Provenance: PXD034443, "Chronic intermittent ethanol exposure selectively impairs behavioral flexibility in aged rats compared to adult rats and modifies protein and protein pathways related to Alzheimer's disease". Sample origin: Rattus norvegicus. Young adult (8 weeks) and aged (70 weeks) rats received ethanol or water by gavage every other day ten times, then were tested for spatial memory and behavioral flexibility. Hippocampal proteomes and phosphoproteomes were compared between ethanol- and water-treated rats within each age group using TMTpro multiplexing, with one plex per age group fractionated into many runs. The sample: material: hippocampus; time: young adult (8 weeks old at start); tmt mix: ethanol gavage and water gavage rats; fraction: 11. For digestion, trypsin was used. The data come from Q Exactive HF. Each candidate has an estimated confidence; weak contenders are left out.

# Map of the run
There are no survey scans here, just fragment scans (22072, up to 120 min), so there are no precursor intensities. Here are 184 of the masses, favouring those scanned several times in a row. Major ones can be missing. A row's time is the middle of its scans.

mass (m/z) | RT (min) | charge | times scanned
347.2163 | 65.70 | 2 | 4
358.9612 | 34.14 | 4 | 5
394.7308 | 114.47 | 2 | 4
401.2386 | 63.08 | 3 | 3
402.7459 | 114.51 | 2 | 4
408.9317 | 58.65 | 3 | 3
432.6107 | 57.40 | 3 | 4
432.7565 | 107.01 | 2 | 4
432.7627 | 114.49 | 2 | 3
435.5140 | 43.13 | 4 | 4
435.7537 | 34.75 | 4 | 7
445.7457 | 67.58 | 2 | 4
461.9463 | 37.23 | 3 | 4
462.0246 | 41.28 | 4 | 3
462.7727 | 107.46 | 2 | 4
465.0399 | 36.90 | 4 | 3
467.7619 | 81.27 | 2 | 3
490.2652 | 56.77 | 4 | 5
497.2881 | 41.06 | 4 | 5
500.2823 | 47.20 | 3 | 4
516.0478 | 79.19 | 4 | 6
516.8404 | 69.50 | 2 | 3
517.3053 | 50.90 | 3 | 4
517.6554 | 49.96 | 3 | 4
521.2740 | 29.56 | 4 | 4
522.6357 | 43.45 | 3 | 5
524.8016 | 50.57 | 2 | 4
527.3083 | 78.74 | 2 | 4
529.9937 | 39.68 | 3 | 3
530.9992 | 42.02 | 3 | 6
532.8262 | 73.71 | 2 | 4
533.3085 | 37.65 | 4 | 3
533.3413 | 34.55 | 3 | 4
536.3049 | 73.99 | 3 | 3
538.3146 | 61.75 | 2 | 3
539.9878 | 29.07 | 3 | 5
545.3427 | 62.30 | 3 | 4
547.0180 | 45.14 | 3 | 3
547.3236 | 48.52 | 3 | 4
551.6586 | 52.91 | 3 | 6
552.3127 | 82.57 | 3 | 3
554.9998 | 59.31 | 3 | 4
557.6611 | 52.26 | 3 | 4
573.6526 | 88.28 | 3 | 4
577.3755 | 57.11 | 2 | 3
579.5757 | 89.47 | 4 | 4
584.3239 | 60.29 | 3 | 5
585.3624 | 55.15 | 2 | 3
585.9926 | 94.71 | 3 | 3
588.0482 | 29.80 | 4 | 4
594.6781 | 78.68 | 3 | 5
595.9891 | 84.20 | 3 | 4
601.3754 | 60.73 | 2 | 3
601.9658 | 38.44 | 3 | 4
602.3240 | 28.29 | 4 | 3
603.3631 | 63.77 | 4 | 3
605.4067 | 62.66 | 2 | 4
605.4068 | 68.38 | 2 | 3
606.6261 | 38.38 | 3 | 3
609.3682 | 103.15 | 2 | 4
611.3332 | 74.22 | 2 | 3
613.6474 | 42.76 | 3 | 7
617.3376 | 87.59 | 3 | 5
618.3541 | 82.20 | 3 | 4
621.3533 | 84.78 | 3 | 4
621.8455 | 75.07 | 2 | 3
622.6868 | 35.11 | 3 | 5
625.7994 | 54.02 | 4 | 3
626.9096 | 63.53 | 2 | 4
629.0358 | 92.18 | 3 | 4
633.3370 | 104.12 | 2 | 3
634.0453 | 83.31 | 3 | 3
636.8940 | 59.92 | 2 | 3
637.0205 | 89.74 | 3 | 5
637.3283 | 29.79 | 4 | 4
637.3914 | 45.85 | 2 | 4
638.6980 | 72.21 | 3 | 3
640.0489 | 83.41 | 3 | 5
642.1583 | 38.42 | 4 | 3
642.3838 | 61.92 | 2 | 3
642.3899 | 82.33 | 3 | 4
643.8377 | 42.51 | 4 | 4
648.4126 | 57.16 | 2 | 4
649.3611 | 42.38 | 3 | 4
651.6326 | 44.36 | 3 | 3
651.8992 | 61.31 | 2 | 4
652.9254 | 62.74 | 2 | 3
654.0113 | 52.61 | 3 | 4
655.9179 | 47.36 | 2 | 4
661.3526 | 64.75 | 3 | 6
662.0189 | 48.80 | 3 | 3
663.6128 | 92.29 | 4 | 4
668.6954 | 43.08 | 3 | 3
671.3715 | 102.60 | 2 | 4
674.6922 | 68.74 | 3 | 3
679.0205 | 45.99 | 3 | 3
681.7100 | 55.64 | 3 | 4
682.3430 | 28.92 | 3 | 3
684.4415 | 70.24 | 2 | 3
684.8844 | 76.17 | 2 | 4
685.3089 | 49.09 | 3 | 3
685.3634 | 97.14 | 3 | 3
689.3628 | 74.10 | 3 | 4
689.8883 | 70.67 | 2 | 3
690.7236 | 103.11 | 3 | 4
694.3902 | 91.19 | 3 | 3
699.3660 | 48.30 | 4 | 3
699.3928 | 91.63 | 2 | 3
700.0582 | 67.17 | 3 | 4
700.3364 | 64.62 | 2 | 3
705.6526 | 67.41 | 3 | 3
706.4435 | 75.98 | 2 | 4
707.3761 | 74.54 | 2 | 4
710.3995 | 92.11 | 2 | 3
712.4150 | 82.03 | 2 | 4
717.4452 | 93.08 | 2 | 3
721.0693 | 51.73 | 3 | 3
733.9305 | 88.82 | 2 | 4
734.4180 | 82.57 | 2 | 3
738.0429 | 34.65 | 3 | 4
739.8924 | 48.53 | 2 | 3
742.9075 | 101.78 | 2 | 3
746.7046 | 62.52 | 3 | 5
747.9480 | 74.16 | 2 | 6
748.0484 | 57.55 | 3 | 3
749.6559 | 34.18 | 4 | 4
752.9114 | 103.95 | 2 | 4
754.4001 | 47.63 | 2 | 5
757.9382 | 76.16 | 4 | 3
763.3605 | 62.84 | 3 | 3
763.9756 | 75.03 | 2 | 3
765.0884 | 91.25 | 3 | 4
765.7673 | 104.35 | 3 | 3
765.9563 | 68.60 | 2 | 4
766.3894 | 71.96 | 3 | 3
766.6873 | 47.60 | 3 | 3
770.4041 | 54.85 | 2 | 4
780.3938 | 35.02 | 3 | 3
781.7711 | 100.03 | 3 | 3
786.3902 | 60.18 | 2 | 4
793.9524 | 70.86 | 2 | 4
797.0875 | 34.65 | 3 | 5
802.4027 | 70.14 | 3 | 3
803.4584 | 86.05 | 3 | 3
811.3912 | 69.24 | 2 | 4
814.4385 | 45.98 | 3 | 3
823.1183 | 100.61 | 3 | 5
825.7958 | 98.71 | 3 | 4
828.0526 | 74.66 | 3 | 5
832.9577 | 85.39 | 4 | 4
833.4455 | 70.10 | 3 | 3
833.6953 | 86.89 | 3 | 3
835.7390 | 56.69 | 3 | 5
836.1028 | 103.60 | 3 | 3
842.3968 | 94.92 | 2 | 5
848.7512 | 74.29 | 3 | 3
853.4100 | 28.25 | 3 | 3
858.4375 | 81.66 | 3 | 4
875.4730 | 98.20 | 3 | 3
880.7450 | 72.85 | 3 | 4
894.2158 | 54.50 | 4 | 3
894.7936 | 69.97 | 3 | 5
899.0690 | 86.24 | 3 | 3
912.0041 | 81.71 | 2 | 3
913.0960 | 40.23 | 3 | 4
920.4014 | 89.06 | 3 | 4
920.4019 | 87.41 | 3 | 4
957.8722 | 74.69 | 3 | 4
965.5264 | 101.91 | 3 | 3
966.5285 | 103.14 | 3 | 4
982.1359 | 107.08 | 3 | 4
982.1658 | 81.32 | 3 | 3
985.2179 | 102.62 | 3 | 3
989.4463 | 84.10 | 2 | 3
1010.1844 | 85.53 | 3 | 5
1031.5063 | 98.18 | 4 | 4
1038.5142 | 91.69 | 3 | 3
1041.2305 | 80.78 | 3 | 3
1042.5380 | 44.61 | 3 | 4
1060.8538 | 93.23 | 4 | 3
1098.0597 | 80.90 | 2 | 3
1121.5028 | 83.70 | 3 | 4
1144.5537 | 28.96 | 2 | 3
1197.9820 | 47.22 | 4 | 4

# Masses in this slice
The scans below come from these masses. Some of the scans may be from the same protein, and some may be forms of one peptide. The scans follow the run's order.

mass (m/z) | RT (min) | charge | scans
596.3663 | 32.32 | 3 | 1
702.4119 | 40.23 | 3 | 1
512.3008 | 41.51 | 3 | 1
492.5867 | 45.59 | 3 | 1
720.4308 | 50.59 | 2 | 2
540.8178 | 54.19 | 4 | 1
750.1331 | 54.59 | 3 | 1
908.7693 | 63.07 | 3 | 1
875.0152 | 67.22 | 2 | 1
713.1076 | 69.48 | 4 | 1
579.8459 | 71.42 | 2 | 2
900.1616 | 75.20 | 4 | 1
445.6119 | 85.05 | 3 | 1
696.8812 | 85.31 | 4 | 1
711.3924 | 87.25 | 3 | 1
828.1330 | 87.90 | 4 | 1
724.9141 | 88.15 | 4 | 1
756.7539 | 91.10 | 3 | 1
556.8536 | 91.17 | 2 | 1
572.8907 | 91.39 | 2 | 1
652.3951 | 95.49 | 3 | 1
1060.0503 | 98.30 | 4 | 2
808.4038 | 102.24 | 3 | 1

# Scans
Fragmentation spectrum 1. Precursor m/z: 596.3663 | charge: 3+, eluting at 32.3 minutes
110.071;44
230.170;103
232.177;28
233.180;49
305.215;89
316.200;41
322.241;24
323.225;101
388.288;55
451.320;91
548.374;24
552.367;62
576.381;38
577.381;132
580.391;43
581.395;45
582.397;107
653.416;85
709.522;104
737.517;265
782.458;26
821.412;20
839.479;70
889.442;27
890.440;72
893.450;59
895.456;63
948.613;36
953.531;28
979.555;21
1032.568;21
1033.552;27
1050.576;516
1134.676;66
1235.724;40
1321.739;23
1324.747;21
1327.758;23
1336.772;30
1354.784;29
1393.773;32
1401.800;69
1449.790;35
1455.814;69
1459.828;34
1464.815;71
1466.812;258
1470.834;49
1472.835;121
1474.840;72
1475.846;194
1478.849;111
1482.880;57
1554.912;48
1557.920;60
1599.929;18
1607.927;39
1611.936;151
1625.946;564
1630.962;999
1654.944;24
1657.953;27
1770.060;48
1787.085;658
Peak annotations: {"whole tag": 305.215, "y(1)": 451.320, "y(2)": 552.367, "y(3)": 653.416, "a(1)": 709.522, "b(1)": 737.517, "y(4)": 782.458, "y(5)": 839.479, "b(3)": 948.613, "y(6)": 953.531, "y(7)-H2O": 1032.568, "y(7)-NH3": 1033.552, "y(7)": 1050.576, "b(5)": 1134.676, "b(6)": 1235.724, "b(7)": 1336.772, "precursor": 1787.085}
Top candidate: [TMTpro]-K[TMTpro]PNGETTK[TMTpro] (prob. 99%)

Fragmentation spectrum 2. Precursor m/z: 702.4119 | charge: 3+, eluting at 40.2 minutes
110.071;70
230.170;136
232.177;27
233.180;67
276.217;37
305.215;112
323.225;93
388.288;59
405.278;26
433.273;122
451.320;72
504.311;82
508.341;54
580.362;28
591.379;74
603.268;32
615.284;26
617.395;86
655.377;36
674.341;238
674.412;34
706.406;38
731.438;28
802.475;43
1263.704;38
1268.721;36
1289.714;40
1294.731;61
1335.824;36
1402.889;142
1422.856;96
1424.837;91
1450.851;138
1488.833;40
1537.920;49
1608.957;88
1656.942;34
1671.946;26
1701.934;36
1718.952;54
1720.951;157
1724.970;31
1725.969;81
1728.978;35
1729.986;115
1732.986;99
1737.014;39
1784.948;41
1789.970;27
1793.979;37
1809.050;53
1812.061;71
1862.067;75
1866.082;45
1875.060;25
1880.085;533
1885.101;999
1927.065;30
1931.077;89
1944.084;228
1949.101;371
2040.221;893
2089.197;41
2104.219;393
Peak annotations: {"whole tag": 305.215, "a(1)": 405.278, "b(1)": 433.273, "y(1)": 451.320, "b(2)": 504.311, "y(2)": 508.341, "y(3)-CH4SO": 591.379, "b(3)": 617.395, "y(3)": 655.377, "b(4)": 674.412, "y(4)-CH4SO": 706.406, "b(5)": 731.438, "b(6)": 802.475, "b(8)": 1335.824, "a(9)": 1422.856, "y(9)-CH4SO": 1424.837, "b(9)": 1450.851, "y(9)": 1488.833, "y(10)-CH4SO": 1537.920, "y(11)-CH4SO": 1608.957}
Top candidate: [TMTpro]-QALGGATK[TMTpro]DM[Oxidation]GK[TMTpro] (prob. 90%)

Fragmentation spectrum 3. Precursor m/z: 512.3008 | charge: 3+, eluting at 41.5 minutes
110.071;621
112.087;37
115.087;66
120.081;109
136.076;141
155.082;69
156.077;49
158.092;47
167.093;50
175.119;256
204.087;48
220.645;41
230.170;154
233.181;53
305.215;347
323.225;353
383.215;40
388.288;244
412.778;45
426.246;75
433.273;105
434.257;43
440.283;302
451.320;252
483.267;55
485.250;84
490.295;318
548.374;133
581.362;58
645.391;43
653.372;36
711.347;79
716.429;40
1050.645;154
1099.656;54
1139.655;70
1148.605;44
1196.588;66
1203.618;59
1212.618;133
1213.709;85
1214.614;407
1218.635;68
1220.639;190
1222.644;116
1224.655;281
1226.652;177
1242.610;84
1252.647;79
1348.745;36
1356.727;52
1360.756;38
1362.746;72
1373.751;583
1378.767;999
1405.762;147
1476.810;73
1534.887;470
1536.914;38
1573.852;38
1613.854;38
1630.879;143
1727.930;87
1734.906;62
Peak annotations: {"R-NH3 immonium": 112.087, "F immonium": 120.081, "Y immonium": 136.076, "y(1)-NH3": 158.092, "y(1)": 175.119, "whole tag": 305.215, "b(2)²⁺": 412.778, "y(3)": 485.250, "y(5)": 711.347, "b(4)": 1050.645, "b(5)": 1213.709, "precursor": 1534.887}
Top candidate: [TMTpro]-SK[TMTpro]PEYFR (prob. 90%)

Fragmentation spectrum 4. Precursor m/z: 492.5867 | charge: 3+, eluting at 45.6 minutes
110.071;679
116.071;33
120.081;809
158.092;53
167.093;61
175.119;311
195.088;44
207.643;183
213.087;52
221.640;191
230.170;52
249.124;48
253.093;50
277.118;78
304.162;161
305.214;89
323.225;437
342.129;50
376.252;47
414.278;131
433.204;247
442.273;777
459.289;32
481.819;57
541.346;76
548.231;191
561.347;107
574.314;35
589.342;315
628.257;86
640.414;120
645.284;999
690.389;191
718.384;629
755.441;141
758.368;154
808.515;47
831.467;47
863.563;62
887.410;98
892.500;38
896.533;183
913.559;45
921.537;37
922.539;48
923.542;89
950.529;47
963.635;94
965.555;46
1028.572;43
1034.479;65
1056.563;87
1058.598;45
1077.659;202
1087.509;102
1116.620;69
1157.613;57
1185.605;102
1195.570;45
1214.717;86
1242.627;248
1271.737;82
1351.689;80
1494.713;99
Peak annotations: {"H immonium": 110.071, "F immonium": 120.081, "y(1)-NH3": 158.092, "y(1)": 175.119, "internal PD": 213.087, "b(1)²⁺": 221.640, "internal FE-CO": 249.124, "internal FE": 277.118, "y(2)": 304.162, "whole tag": 305.214, "internal PDE": 342.129, "a(1)": 414.278, "y(3)": 433.204, "b(1)": 442.273, "y(4)": 548.231, "a(2)": 561.347, "b(2)": 589.342, "y(5)-NH3": 628.257, "y(5)": 645.284, "a(3)": 690.389, "b(3)": 718.384, "y(6)": 758.368, "b(4)": 831.467, "y(7)": 887.410, "y(8)": 1034.479}
Top candidate: [TMTpro]-HFEIPDEER (prob. 99%)

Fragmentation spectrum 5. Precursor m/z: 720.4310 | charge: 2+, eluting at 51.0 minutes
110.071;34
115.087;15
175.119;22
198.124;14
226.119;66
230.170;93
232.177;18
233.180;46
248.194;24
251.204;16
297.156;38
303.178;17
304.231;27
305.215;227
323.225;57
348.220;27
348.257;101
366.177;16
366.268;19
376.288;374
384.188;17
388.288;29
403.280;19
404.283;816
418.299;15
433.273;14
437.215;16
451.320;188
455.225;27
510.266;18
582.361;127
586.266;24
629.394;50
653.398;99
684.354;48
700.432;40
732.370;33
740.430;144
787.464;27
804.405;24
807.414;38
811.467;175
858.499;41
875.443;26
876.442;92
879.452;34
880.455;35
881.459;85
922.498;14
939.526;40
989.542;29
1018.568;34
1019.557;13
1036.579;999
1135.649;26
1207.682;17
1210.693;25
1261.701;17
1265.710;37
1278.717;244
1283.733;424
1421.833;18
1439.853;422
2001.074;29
Peak annotations: {"internal PQ-CO": 198.124, "internal PQ": 226.119, "internal PQA": 297.156, "whole tag": 305.215, "a(1)": 376.288, "internal PQAS": 384.188, "b(1)": 404.283, "y(1)": 451.320, "internal PQASA": 455.225, "y(2)": 582.361, "internal PQASAM": 586.266, "b(3)": 629.394, "y(3)": 653.398, "b(4)": 700.432, "y(4)": 740.430, "b(5)": 787.464, "y(5)": 811.467, "b(6)": 858.499, "y(6)-NH3": 922.498, "y(6)": 939.526, "b(7)": 989.542, "y(7)-H2O": 1018.568, "y(7)-NH3": 1019.557, "y(7)": 1036.579, "precursor": 1439.853}
Top candidate: [TMTpro]-VPQASAMK[TMTpro] (prob. 99%)

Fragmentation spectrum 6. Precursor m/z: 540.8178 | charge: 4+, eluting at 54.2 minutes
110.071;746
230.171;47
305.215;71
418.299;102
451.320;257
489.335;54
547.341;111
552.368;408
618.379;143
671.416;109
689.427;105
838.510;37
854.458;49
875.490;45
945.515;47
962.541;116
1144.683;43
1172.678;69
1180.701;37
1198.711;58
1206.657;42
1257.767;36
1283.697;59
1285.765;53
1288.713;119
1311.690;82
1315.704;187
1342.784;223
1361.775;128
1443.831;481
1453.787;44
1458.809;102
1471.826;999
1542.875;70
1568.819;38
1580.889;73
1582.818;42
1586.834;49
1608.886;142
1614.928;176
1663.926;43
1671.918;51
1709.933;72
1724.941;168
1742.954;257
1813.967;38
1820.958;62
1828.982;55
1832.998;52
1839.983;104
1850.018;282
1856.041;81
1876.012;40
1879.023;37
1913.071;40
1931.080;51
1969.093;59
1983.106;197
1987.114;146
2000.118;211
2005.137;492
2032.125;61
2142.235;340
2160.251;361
Peak annotations: {"H immonium": 110.071, "whole tag": 305.215, "b(1)": 418.299, "y(1)": 451.320, "b(2)": 489.335, "y(2)": 552.368, "b(3)": 618.379, "y(3)-H2O": 671.416, "y(3)": 689.427, "y(5)": 875.490, "b(6)-NH3": 945.515, "b(6)": 962.541, "a(8)": 1144.683, "b(8)": 1172.678, "y(8)-H2O": 1180.701, "y(8)": 1198.711, "a(9)": 1257.767, "b(9)": 1285.765, "b(10)": 1342.784, "a(11)": 1443.831, "b(11)": 1471.826, "y(11)": 1542.875, "a(12)": 1580.889, "b(12)": 1608.886, "y(12)": 1671.918, "b(13)": 1709.933, "y(13)-H2O": 1724.941, "y(13)": 1742.954, "precursor": 2160.251}
Top candidate: [TMTpro]-IAEMGRPILGEHTK[TMTpro] (prob. 99%)

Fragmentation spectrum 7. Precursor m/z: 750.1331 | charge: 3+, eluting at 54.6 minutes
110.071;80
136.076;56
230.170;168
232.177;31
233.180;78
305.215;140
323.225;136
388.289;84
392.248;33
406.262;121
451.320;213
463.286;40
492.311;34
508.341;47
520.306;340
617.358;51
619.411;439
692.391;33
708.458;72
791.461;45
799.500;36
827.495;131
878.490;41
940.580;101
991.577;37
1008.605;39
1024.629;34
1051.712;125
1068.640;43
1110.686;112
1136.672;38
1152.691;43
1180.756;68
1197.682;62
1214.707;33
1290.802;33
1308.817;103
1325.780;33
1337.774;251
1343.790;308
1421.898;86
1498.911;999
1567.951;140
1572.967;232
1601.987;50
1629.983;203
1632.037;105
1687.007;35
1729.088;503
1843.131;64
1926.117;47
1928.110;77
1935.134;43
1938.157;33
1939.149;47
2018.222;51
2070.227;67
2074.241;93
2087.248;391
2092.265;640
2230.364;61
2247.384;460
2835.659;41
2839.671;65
Peak annotations: {"whole tag": 305.215, "b(1)": 406.262, "y(1)": 451.320, "a(2)": 492.311, "b(2)": 520.306, "b(3)": 617.358, "y(3)": 619.411, "a(5)": 799.500, "b(5)": 827.495, "b(6)": 940.580, "y(4)": 1051.712, "b(7)": 1068.640, "y(5)": 1180.756, "b(8)": 1197.682, "y(6)-H2O": 1290.802, "y(6)": 1308.817, "y(7)": 1421.898, "a(9)": 1601.987, "b(9)": 1629.983, "y(9)": 1632.037, "y(10)": 1729.088, "y(11)": 1843.131}
Top candidate: [TMTpro]-TNPPLIQEK[TMTpro]PAK[TMTpro] (prob. 99%)

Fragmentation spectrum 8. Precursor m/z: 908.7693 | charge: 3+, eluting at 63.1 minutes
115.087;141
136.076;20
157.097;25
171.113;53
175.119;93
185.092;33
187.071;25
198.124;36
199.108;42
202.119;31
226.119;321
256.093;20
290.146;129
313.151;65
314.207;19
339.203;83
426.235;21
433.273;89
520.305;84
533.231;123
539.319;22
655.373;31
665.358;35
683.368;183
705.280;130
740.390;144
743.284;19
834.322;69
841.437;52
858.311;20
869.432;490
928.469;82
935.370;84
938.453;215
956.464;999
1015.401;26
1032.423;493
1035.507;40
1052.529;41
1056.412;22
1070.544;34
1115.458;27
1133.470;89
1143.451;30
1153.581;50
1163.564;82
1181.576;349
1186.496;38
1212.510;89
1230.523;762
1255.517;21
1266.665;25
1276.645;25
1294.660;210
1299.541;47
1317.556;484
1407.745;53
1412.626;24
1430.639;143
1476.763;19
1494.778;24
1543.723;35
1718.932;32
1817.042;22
Peak annotations: {"Y immonium": 136.076, "internal SP-CO": 157.097, "internal PT-CO": 171.113, "y(1)": 175.119, "internal SP": 185.092, "internal GE": 187.071, "internal PQ-CO": 198.124, "internal PT": 199.108, "internal PQ": 226.119, "y(2)": 290.146, "internal SPQ": 313.151, "internal LLS": 314.207, "internal PQL": 339.203, "internal SPQL": 426.235, "b(1)": 433.273, "b(2)": 520.305, "y(4)": 533.231, "internal PQLLS": 539.319, "a(3)": 655.373, "b(3)-H2O": 665.358, "b(3)": 683.368, "y(6)": 705.280, "b(4)": 740.390, "y(7)": 834.322, "a(5)": 841.437, "b(5)": 869.432, "a(6)": 928.469, "y(8)": 935.370, "b(6)-H2O": 938.453, "b(6)": 956.464, "y(9)-NH3": 1015.401, "y(9)": 1032.423, "b(7)-H2O": 1035.507, "y(10)-H2O": 1115.458, "y(10)": 1133.470, "a(8)": 1153.581, "b(8)-H2O": 1163.564, "b(8)": 1181.576, "y(11)-H2O": 1212.510, "y(11)": 1230.523, "a(9)": 1266.665, "b(9)-H2O": 1276.645, "b(9)": 1294.660, "y(12)-H2O": 1299.541, "y(12)": 1317.556, "b(10)": 1407.745, "y(13)-H2O": 1412.626, "y(13)": 1430.639, "b(11)-H2O": 1476.763, "b(11)": 1494.778, "y(14)": 1543.723}
Top candidate: [TMTpro]-QSYGESPQLLSPTPTEGDQDDR (prob. 99%)

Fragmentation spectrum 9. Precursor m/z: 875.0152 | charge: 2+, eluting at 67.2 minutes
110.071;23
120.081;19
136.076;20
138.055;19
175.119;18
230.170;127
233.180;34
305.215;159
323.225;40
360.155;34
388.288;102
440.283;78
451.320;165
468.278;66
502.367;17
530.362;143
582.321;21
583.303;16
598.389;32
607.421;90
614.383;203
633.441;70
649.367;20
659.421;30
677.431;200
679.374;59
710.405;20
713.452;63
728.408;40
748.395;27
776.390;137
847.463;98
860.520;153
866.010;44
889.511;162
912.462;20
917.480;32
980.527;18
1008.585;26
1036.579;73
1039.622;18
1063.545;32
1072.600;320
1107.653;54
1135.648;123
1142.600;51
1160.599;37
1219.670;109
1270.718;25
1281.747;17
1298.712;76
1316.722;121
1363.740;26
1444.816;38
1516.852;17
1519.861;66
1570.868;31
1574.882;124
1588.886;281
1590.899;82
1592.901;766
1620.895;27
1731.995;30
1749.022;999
Peak annotations: {"F immonium": 120.081, "Y immonium": 136.076, "whole tag": 305.215, "internal FPD": 360.155, "y(1)": 451.320, "a(2)": 502.367, "b(2)": 530.362, "y(2)": 614.383, "b(3)-H2O": 659.421, "b(3)": 677.431, "y(3)": 713.452, "y(4)": 860.520, "precursor-H2O²⁺": 866.010, "b(5)": 889.511, "a(6)": 1008.585, "b(6)": 1036.579, "y(6)": 1072.600, "a(7)": 1107.653, "b(7)": 1135.648, "y(7)": 1219.670, "a(8)": 1270.718, "b(8)": 1298.712, "y(8)": 1316.722, "precursor": 1749.022}
Top candidate: K[TMTpro]PFPDFVYK[TMTpro] (prob. 95%)

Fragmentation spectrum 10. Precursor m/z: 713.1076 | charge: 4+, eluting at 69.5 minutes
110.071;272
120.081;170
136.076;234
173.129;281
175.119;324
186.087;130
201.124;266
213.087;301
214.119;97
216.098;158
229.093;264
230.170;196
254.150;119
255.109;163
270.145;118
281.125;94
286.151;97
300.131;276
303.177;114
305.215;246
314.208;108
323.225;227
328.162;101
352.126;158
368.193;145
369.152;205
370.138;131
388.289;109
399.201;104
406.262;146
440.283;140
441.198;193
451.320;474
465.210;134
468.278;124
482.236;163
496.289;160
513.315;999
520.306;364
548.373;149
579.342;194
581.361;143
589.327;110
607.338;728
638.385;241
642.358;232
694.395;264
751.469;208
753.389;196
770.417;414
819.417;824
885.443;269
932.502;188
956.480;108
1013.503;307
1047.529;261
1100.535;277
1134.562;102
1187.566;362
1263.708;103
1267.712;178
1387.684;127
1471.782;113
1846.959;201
Peak annotations: {"internal SL-CO": 173.129, "y(1)": 175.119, "internal SL": 201.124, "internal PD": 213.087, "internal SQ": 216.098, "y(2)-NH3": 286.151, "y(2)": 303.177, "whole tag": 305.215, "internal LSL": 314.208, "b(1)": 406.262, "internal PDLD": 441.198, "y(4)-NH3": 496.289, "y(4)": 513.315, "b(2)": 520.306, "a(3)": 579.342, "b(3)-H2O": 589.327, "b(3)": 607.338, "y(5)": 642.358, "y(6)-NH3": 753.389, "y(6)": 770.417, "b(5)": 819.417, "y(7)": 885.443, "b(6)": 932.502, "y(8)": 956.480, "y(9)": 1013.503, "b(7)": 1047.529, "y(10)": 1100.535, "b(8)": 1134.562, "y(11)": 1187.566, "y(13)": 1387.684}
Top candidate: [TMTpro]-TNSPDLDSQSLSLSSGADQEPLQR (prob. 99%)

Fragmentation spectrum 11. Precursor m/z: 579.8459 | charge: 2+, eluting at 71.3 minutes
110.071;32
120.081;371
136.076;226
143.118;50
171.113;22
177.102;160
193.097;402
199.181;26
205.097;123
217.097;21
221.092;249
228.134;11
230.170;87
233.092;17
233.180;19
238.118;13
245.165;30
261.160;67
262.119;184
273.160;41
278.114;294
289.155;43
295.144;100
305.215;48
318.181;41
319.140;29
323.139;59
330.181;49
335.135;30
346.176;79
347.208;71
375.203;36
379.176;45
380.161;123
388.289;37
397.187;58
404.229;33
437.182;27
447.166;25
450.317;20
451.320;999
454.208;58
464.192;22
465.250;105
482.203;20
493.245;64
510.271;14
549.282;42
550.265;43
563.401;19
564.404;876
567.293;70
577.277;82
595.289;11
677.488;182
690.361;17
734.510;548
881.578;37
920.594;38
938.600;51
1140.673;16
Peak annotations: {"F immonium": 120.081, "Y immonium": 136.076, "internal GL-CO": 143.118, "internal GL": 171.113, "internal GF-CO": 177.102, "a(2)": 193.097, "internal GF": 205.097, "b(2)": 221.092, "internal GFG": 262.119, "b(3)": 278.114, "whole tag": 305.215, "internal FGL": 318.181, "internal GFGL": 375.203, "y(1)": 451.320, "a(5)": 454.208, "b(5)-H2O": 464.192, "b(5)": 482.203, "y(2)": 564.404, "a(6)": 567.293, "b(6)-H2O": 577.277, "b(6)": 595.289, "y(3)": 677.488, "b(7)-H2O": 690.361, "y(4)": 734.510, "y(5)": 881.578, "y(6)": 938.600}
Top candidate: GYGFGLIK[TMTpro] (prob. 99%)

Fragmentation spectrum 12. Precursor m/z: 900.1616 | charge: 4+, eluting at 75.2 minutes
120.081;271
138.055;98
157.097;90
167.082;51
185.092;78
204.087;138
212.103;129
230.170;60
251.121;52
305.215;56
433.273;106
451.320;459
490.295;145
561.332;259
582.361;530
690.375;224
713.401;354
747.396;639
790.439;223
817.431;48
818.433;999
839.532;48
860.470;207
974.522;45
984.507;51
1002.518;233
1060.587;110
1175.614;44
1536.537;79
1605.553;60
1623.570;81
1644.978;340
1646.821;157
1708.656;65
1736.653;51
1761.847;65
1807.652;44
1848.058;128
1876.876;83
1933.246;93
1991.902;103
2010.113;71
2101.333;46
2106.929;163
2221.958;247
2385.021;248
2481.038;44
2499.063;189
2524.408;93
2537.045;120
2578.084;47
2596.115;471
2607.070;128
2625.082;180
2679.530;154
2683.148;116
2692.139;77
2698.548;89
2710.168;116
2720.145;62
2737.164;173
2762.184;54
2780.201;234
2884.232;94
Peak annotations: {"F immonium": 120.081, "internal PS-CO": 157.097, "internal PS-H2O": 167.082, "internal PS": 185.092, "internal PN": 212.103, "whole tag": 305.215, "b(1)": 433.273, "y(1)": 451.320, "b(2)": 490.295, "b(3)": 561.332, "y(2)": 582.361, "b(4)": 690.375, "y(3)": 713.401, "b(5)": 747.396, "a(6)": 790.439, "b(6)": 818.433, "y(4)": 860.470, "a(8)": 974.522, "b(8)-H2O": 984.507, "b(8)": 1002.518, "y(6)": 1060.587, "y(7)": 1175.614, "y(11)": 1646.821, "y(12)": 1761.847, "y(13)": 1876.876, "y(14)": 1991.902, "y(15)": 2106.929, "y(16)": 2221.958, "y(17)": 2385.021, "y(18)-H2O": 2481.038, "y(18)": 2499.063, "y(19)-H2O": 2578.084, "y(19)": 2596.115, "b(22)-H2O": 2607.070, "b(22)": 2625.082, "y(20)": 2683.148, "b(23)-H2O": 2720.145, "y(21)-H2O": 2762.184, "y(21)": 2780.201}
Top candidate: [TMTpro]-QGAEGAPSPNYDDDDDERADDSLFMMK[TMTpro] (prob. 99%)

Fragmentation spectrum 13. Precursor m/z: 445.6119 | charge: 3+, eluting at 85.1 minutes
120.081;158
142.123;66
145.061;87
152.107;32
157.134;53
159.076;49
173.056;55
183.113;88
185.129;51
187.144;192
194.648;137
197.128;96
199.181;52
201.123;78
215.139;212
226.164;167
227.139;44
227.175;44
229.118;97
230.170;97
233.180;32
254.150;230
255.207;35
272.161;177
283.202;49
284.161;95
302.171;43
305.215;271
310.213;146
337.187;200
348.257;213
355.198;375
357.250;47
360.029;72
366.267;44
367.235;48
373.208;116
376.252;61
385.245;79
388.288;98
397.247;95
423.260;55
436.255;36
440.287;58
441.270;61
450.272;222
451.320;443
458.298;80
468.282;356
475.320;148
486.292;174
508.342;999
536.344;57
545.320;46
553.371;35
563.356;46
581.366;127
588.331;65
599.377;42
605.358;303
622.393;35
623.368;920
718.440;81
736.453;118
Peak annotations: {"internal DG-CO": 145.061, "internal AL-CO": 157.134, "internal SA": 159.076, "internal DG": 173.056, "internal LS-H2O": 183.113, "internal AL": 185.129, "a(2)": 187.144, "b(2)-H2O": 197.128, "internal LL-CO": 199.181, "internal LS": 201.123, "b(2)": 215.139, "y(1)²⁺": 226.164, "internal LL": 227.175, "internal LD": 229.118, "internal LSA-H2O": 254.150, "internal LSA": 272.161, "internal TLS-H2O": 284.161, "internal TLS": 302.171, "whole tag": 305.215, "b(3)-H2O": 310.213, "internal TLSA": 373.208, "internal LSAL": 385.245, "b(4)-H2O": 397.247, "y(1)": 451.320, "a(5)": 458.298, "b(5)-H2O": 468.282, "b(5)": 486.292, "y(2)": 508.342, "b(6)-H2O": 581.366, "b(6)": 599.377, "y(3)-H2O": 605.358, "y(3)": 623.368, "y(4)-H2O": 718.440, "y(4)": 736.453}
Top candidate: LTLSALLDGK[TMTpro] (prob. 99%)

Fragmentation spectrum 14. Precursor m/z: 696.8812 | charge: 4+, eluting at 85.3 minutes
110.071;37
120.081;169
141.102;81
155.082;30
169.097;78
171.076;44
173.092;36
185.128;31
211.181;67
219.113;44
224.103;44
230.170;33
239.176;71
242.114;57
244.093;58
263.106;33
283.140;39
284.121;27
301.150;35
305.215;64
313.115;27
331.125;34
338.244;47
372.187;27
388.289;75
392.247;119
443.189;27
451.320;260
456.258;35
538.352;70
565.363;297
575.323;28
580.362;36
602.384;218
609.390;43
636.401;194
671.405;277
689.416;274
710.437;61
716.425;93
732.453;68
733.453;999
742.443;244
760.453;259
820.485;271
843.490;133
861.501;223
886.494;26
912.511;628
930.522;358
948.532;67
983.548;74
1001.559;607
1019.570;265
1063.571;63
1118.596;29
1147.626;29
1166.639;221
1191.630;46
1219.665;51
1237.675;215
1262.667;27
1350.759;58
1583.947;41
Peak annotations: {"F immonium": 120.081, "internal PA-CO": 141.102, "internal AT-H2O": 155.082, "internal PA": 169.097, "internal AT": 173.092, "internal AI": 185.128, "internal AF": 219.113, "internal NE": 244.093, "internal PAN": 283.140, "internal ATAG": 301.150, "whole tag": 305.215, "internal NES-H2O": 313.115, "internal NES": 331.125, "b(1)": 392.247, "y(1)": 451.320, "y(2)": 565.363, "b(3)": 602.384, "y(3)": 636.401, "b(4)-H2O": 671.405, "b(4)": 689.416, "y(4)-NH3": 716.425, "a(5)": 732.453, "y(4)": 733.453, "b(5)-H2O": 742.443, "b(5)": 760.453, "y(5)": 820.485, "b(6)-H2O": 843.490, "b(6)": 861.501, "b(7)-H2O": 930.522, "b(7)": 948.532, "b(8)-H2O": 1001.559, "b(8)": 1019.570, "y(7)": 1063.571, "b(9)": 1166.639, "y(9)": 1191.630, "b(10)-H2O": 1219.665, "b(10)": 1237.675, "y(10)": 1262.667, "b(11)": 1350.759}
Top candidate: [TMTpro]-SPLSATSAFAIATAGANESPANK[TMTpro] (prob. 99%)

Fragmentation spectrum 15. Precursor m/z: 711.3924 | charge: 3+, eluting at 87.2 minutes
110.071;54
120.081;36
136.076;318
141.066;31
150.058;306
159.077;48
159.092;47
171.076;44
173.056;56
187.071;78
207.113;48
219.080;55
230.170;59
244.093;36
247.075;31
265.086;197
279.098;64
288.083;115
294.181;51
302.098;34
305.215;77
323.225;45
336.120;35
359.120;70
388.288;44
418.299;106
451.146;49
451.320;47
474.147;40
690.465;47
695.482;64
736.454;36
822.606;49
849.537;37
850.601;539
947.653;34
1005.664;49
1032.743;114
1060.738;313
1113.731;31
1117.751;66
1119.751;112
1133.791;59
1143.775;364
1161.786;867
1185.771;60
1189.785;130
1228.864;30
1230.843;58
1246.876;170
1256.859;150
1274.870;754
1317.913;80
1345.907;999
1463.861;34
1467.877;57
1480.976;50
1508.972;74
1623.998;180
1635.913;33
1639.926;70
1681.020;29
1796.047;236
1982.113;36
Peak annotations: {"Y immonium": 136.076, "y(1)": 150.058, "internal DA-CO": 159.077, "internal DG": 173.056, "internal DA": 187.071, "internal GDA": 244.093, "y(2)-H2O": 247.075, "y(2)": 265.086, "internal YD": 279.098, "internal DGD": 288.083, "internal DAD": 302.098, "whole tag": 305.215, "y(3)": 336.120, "internal DGDA": 359.120, "b(1)": 418.299, "y(4)": 451.146, "a(2)": 822.606, "b(2)": 850.601, "b(3)": 947.653, "a(4)": 1032.743, "b(4)": 1060.738, "a(5)": 1133.791, "b(5)-H2O": 1143.775, "b(5)": 1161.786, "a(6)": 1246.876, "b(6)-H2O": 1256.859, "b(6)": 1274.870, "a(7)": 1317.913, "b(7)": 1345.907, "a(8)": 1480.976, "b(8)": 1508.972, "b(9)": 1623.998, "b(10)": 1681.020, "b(11)": 1796.047, "b(13)": 1982.113}
Top candidate: [TMTpro]-LK[TMTpro]PLTLAYDGDADM via the M+1 peak (prob. 99%)

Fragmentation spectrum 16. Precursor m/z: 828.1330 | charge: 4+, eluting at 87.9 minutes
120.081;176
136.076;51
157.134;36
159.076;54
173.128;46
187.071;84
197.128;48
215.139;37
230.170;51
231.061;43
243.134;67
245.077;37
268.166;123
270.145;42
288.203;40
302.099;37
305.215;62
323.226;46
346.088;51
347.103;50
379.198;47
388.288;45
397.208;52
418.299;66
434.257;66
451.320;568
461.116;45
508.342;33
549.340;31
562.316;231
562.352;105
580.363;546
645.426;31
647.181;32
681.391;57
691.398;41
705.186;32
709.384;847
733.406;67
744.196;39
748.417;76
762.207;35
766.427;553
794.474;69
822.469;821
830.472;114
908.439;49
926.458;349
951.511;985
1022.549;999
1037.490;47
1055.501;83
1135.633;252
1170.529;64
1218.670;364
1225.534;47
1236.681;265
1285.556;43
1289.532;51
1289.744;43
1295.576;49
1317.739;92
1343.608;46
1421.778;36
Peak annotations: {"F immonium": 120.081, "internal SA": 159.076, "internal GE": 187.071, "internal IT-H2O": 197.128, "internal IT": 215.139, "internal DD": 231.061, "internal IE": 243.134, "internal ED": 245.077, "internal GED": 302.099, "whole tag": 305.215, "internal DDD": 346.088, "internal EC[Carbamidomethyl]G": 347.103, "b(1)": 434.257, "y(1)": 451.320, "internal DDDD": 461.116, "b(2)": 562.316, "y(2)-H2O": 562.352, "y(2)": 580.363, "a(3)": 681.391, "y(3)-H2O": 691.398, "b(3)": 709.384, "y(4)-H2O": 748.417, "y(4)": 766.427, "a(4)": 794.474, "b(4)": 822.469, "y(5)-H2O": 908.439, "y(5)": 926.458, "b(5)": 951.511, "b(6)": 1022.549, "y(6)-H2O": 1037.490, "y(6)": 1055.501, "b(7)": 1135.633, "y(7)": 1170.529, "b(8)-H2O": 1218.670, "b(8)": 1236.681, "y(8)": 1285.556, "b(9)-H2O": 1317.739}
Top candidate: [TMTpro]-EQFIEAITVSAGEDDDDDEC[Carbamidomethyl]GEEK[TMTpro] (prob. 99%)

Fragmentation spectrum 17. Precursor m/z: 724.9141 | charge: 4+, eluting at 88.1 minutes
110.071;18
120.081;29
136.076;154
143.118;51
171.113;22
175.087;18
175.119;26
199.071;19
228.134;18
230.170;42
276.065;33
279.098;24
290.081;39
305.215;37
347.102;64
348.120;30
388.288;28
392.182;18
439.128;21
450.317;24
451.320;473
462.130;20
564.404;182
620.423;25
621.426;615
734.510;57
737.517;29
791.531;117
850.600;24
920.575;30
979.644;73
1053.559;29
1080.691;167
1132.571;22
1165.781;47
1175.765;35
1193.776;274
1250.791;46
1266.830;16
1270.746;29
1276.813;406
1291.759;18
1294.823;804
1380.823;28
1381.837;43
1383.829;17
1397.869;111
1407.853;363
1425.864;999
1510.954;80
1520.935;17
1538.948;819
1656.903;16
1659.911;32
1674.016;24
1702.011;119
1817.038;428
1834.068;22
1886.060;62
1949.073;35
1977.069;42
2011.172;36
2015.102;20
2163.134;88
Peak annotations: {"Y immonium": 136.076, "internal GL-CO": 143.118, "internal GL": 171.113, "internal GLG": 228.134, "internal DC[Carbamidomethyl]": 276.065, "internal YD": 279.098, "internal C[Carbamidomethyl]E": 290.081, "whole tag": 305.215, "internal C[Carbamidomethyl]EG": 347.102, "internal IYD": 392.182, "internal YDC[Carbamidomethyl]": 439.128, "y(1)": 451.320, "internal DC[Carbamidomethyl]EG": 462.130, "y(2)": 564.404, "y(3)": 621.426, "y(4)": 734.510, "b(1)": 737.517, "y(5)": 791.531, "b(2)": 850.600, "y(6)": 920.575, "b(3)": 979.644, "b(12)²⁺": 1053.559, "b(4)": 1080.691, "a(5)": 1165.781, "b(5)-H2O": 1175.765, "b(5)": 1193.776, "a(6)": 1266.830, "b(6)-H2O": 1276.813, "b(6)": 1294.823, "a(7)": 1397.869, "b(7)-H2O": 1407.853, "b(7)": 1425.864, "a(8)": 1510.954, "b(8)-H2O": 1520.935, "b(8)": 1538.948, "a(9)": 1674.016, "b(9)": 1702.011, "b(10)": 1817.038, "a(11)": 1949.073, "b(11)": 1977.069, "b(13)": 2163.134}
Top candidate: [TMTpro]-K[TMTpro]IETITMIYDC[Carbamidomethyl]EGLGLK[TMTpro] (prob. 99%)

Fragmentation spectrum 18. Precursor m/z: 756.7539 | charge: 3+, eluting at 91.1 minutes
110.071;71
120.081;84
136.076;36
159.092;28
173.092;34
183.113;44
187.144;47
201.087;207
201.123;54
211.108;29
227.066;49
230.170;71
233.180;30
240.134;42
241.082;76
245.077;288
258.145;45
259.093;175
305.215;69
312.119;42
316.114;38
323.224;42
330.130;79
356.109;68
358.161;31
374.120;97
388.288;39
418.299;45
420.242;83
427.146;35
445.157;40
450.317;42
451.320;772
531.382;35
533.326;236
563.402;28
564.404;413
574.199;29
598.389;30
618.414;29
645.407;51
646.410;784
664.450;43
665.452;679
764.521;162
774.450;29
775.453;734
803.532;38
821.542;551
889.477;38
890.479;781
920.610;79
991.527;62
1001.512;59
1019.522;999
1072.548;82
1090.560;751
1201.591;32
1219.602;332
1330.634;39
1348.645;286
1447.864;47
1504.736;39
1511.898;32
Peak annotations: {"internal EA-CO": 173.092, "internal VT-H2O": 183.113, "internal EA": 201.087, "internal VT": 201.123, "internal ED-H2O": 227.066, "internal GVT-H2O": 240.134, "internal EE-H2O": 241.082, "internal ED": 245.077, "internal GVT": 258.145, "internal EE": 259.093, "whole tag": 305.215, "internal EAE-H2O": 312.119, "internal DEA": 316.114, "internal EAE": 330.130, "internal EDE-H2O": 356.109, "internal IED": 358.161, "internal EDE": 374.120, "b(1)": 420.242, "internal EDEA": 445.157, "y(1)": 451.320, "b(2)": 533.326, "y(2)": 564.404, "a(3)": 618.414, "b(3)": 646.410, "y(3)": 665.452, "y(4)": 764.521, "b(4)": 775.453, "y(5)-H2O": 803.532, "y(5)": 821.542, "b(5)": 890.479, "y(6)": 920.610, "a(6)": 991.527, "b(6)-H2O": 1001.512, "b(6)": 1019.522, "b(7)-H2O": 1072.548, "b(7)": 1090.560, "b(8)-H2O": 1201.591, "b(8)": 1219.602, "b(9)-H2O": 1330.634, "b(9)": 1348.645, "b(11)": 1504.736}
Top candidate: [TMTpro]-DLIEDEAEEVGVTLK[TMTpro] (prob. 99%)

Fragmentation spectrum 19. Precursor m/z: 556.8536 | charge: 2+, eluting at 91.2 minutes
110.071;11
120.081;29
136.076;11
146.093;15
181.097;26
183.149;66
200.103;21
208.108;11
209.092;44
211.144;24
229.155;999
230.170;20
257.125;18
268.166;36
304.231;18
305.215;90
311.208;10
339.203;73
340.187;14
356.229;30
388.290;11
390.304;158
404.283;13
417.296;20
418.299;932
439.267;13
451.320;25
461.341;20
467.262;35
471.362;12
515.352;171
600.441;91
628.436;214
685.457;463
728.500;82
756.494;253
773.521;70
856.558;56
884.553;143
Peak annotations: {"internal AQ": 200.103, "y(2)-H2O": 211.144, "y(2)": 229.155, "internal GAQ": 257.125, "internal PIG": 268.166, "whole tag": 305.215, "y(3)-H2O": 339.203, "y(3)-NH3": 340.187, "a(1)": 390.304, "b(1)": 418.299, "internal PIGAQ": 467.262, "b(2)": 515.352, "a(3)": 600.441, "b(3)": 628.436, "b(4)": 685.457, "a(5)": 728.500, "b(5)": 756.494, "a(6)": 856.558, "b(6)": 884.553}
Top candidate: [TMTpro]-LPIGAQPL (prob. 99%)

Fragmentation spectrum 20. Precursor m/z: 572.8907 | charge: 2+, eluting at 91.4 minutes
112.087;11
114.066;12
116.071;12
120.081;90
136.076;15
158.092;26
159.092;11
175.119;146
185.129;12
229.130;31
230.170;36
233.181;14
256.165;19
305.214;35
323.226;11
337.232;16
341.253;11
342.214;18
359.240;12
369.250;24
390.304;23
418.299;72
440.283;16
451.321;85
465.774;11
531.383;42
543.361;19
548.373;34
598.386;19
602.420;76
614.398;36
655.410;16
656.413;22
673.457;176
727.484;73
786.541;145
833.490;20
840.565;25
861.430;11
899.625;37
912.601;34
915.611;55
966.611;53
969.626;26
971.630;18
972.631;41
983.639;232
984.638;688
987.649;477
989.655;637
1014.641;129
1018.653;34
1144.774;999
Peak annotations: {"R-NH3 immonium": 112.087, "y(1)-NH3": 158.092, "y(1)": 175.119, "y(2)-NH3": 229.130, "whole tag": 305.214, "y(3)-NH3": 342.214, "y(3)": 359.240, "a(1)": 390.304, "b(1)": 418.299, "b(2)": 531.383, "y(5)": 543.361, "b(3)": 602.420, "y(6)": 614.398, "b(4)": 673.457, "y(7)": 727.484, "b(5)": 786.541, "b(6)": 899.625, "precursor": 1144.774}
Top candidate: [TMTpro]-LIAALLAR (prob. 99%)

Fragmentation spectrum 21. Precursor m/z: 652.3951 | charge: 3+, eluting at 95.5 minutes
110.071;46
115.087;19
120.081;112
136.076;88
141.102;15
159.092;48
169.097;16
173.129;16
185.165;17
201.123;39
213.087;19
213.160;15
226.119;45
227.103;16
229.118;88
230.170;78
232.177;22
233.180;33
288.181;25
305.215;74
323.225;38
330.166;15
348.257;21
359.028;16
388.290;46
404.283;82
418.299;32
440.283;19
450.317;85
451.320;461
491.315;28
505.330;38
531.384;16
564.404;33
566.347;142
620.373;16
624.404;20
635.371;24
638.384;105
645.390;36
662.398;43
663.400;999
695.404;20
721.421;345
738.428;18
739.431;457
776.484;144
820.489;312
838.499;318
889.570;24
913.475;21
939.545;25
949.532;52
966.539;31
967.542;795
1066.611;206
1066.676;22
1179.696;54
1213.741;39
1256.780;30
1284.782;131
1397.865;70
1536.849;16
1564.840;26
Peak annotations: {"F immonium": 120.081, "internal TV-CO": 173.129, "internal VL-CO": 185.165, "internal TV": 201.123, "internal PD": 213.087, "internal VL": 213.160, "internal VE": 229.118, "whole tag": 305.215, "internal TVE": 330.166, "b(1)": 404.283, "y(1)": 451.320, "b(2)": 491.315, "y(2)": 566.347, "b(3)-H2O": 620.373, "b(3)": 638.384, "y(3)-H2O": 645.390, "y(3)": 663.400, "b(4)-H2O": 721.421, "b(4)": 739.431, "y(4)": 776.484, "b(5)-H2O": 820.489, "b(5)": 838.499, "y(5)": 889.570, "a(6)": 939.545, "b(6)-H2O": 949.532, "b(6)": 967.542, "b(7)": 1066.611, "b(8)": 1179.696}
Top candidate: [TMTpro]-VSFTVEVLLPDK[TMTpro] (prob. 99%)

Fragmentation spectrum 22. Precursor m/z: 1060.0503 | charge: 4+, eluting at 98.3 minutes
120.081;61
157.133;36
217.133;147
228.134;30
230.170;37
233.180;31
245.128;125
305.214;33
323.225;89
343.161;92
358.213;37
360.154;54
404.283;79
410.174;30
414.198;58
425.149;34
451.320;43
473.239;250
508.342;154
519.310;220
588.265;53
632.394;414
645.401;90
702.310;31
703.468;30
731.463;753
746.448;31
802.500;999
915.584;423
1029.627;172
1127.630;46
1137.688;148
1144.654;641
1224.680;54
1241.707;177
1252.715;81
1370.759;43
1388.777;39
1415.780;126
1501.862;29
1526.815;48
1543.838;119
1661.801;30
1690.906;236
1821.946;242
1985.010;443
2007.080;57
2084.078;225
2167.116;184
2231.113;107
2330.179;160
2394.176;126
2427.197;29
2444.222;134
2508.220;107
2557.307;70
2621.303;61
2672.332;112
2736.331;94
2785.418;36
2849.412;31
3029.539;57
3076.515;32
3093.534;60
Peak annotations: nothing assigned
Top candidate: not identified

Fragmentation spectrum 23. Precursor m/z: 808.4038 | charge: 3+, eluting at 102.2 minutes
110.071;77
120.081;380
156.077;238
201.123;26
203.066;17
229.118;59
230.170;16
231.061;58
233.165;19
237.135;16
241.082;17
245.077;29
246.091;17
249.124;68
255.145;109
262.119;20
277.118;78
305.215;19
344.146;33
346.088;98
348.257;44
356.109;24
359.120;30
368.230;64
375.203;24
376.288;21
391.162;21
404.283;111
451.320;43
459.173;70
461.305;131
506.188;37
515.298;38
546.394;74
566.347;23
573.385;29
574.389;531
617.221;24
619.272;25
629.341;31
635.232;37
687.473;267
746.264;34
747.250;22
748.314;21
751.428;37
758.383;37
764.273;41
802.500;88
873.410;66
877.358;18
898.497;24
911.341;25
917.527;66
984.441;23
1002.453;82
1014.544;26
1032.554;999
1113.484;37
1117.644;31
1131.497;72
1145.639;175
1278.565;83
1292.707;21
Peak annotations: {"H immonium": 110.071, "F immonium": 120.081, "y(1)": 156.077, "internal ID-CO": 201.123, "internal DD-CO": 203.066, "internal ID": 229.118, "internal DD": 231.061, "y(2)-H2O": 237.135, "internal ED": 245.077, "internal FE-CO": 249.124, "y(2)": 255.145, "internal NF": 262.119, "internal FE": 277.118, "whole tag": 305.215, "internal IDD": 344.146, "internal DDD": 346.088, "internal DEN": 359.120, "y(3)": 368.230, "internal NFL": 375.203, "a(1)": 376.288, "internal ENF": 391.162, "b(1)": 404.283, "internal IDDD": 459.173, "b(2)": 461.305, "internal DENF": 506.188, "y(4)": 515.298, "a(3)": 546.394, "b(3)": 574.389, "y(5)": 629.341, "b(4)": 687.473, "y(6)": 758.383, "b(5)": 802.500, "y(7)": 873.410, "b(6)": 917.527, "y(8)-H2O": 984.441, "y(8)": 1002.453, "b(7)-H2O": 1014.544, "b(7)": 1032.554, "y(9)-H2O": 1113.484, "a(8)": 1117.644, "y(9)": 1131.497, "b(8)": 1145.639, "y(10)": 1278.565, "b(9)": 1292.707}
Top candidate: [TMTpro]-VGIIDDDIFEEDENFLVH (prob. 99%)

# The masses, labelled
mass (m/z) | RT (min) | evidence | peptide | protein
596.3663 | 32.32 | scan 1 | [TMTpro]-K[TMTpro]PNGETTK[TMTpro] | Slc8a1
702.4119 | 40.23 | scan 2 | [TMTpro]-QALGGATK[TMTpro]DM[Oxidation]GK[TMTpro] | Cplx2 (or a close relative)
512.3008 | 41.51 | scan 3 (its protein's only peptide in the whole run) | [TMTpro]-SK[TMTpro]PEYFR | Sbf2 (rests on one peptide)
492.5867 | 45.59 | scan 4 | [TMTpro]-HFEIPDEER | Ocrl
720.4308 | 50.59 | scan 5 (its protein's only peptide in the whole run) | [TMTpro]-VPQASAMK[TMTpro] | Ahcyl2 (rests on one peptide)
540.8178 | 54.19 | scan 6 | [TMTpro]-IAEMGRPILGEHTK[TMTpro] | Slc8a1
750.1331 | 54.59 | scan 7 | [TMTpro]-TNPPLIQEK[TMTpro]PAK[TMTpro] | Eif4g2
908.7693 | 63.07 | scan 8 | [TMTpro]-QSYGESPQLLSPTPTEGDQDDR | Ablim2
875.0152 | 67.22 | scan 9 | K[TMTpro]PFPDFVYK[TMTpro] | Dpysl2
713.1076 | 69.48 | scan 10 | [TMTpro]-TNSPDLDSQSLSLSSGADQEPLQR | Ablim2
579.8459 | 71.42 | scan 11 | GYGFGLIK[TMTpro] | Vdac1
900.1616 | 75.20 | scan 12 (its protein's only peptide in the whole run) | [TMTpro]-QGAEGAPSPNYDDDDDERADDSLFMMK[TMTpro] | Cbl (rests on one peptide)
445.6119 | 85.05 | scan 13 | LTLSALLDGK[TMTpro] | Vdac1
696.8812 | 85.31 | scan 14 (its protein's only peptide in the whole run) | [TMTpro]-SPLSATSAFAIATAGANESPANK[TMTpro] | Rasgrf1 (rests on one peptide)
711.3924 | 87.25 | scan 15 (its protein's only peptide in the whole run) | [TMTpro]-LK[TMTpro]PLTLAYDGDADM via the M+1 peak | Thsd7a (rests on one peptide)
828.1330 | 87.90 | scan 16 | [TMTpro]-EQFIEAITVSAGEDDDDDEC[Carbamidomethyl]GEEK[TMTpro] | Slc8a1
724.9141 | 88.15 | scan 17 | [TMTpro]-K[TMTpro]IETITMIYDC[Carbamidomethyl]EGLGLK[TMTpro] | Sec14l2
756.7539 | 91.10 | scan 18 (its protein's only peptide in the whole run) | [TMTpro]-DLIEDEAEEVGVTLK[TMTpro] | Irak1 (rests on one peptide)
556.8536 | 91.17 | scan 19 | [TMTpro]-LPIGAQPL | Ocrl
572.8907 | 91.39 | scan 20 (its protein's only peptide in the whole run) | [TMTpro]-LIAALLAR | Akap17a (rests on one peptide)
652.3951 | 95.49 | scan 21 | [TMTpro]-VSFTVEVLLPDK[TMTpro] | Sec14l2
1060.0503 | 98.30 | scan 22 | unlabelled | -
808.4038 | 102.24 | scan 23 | [TMTpro]-VGIIDDDIFEEDENFLVH | Slc8a1

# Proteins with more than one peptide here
- Scans 1, 6, 16 and 23: 4 peptides of Sodium/calcium exchanger 1 (Slc8a1, Q01728). These scans cover residues 114-121, 474-491, 696-709 and 744-767 of its 971 residues.
- Scans 4 and 19: 2 peptides of Inositol polyphosphate 5-phosphatase OCRL (Ocrl, D3ZGS3). These scans cover residues 5-12 and 98-106 of its 902 residues.
- Scans 8 and 10: 2 peptides of Actin binding LIM protein family, member 2 (Ablim2, A0ABK0LSX6). These scans cover residues 365-386 and 538-561 of its 675 residues.
- Scans 11 and 13: 2 peptides of Non-selective voltage-gated ion channel VDAC1 (Vdac1, Q9Z2L0). These scans cover residues 21-28 and 257-266 of its 283 residues.
- Scans 17 and 21: 2 peptides of SEC14-like 2 (S. cerevisiae) (Sec14l2, Q5EBD0). These scans cover residues 145-161 and 377-388 of its 403 residues.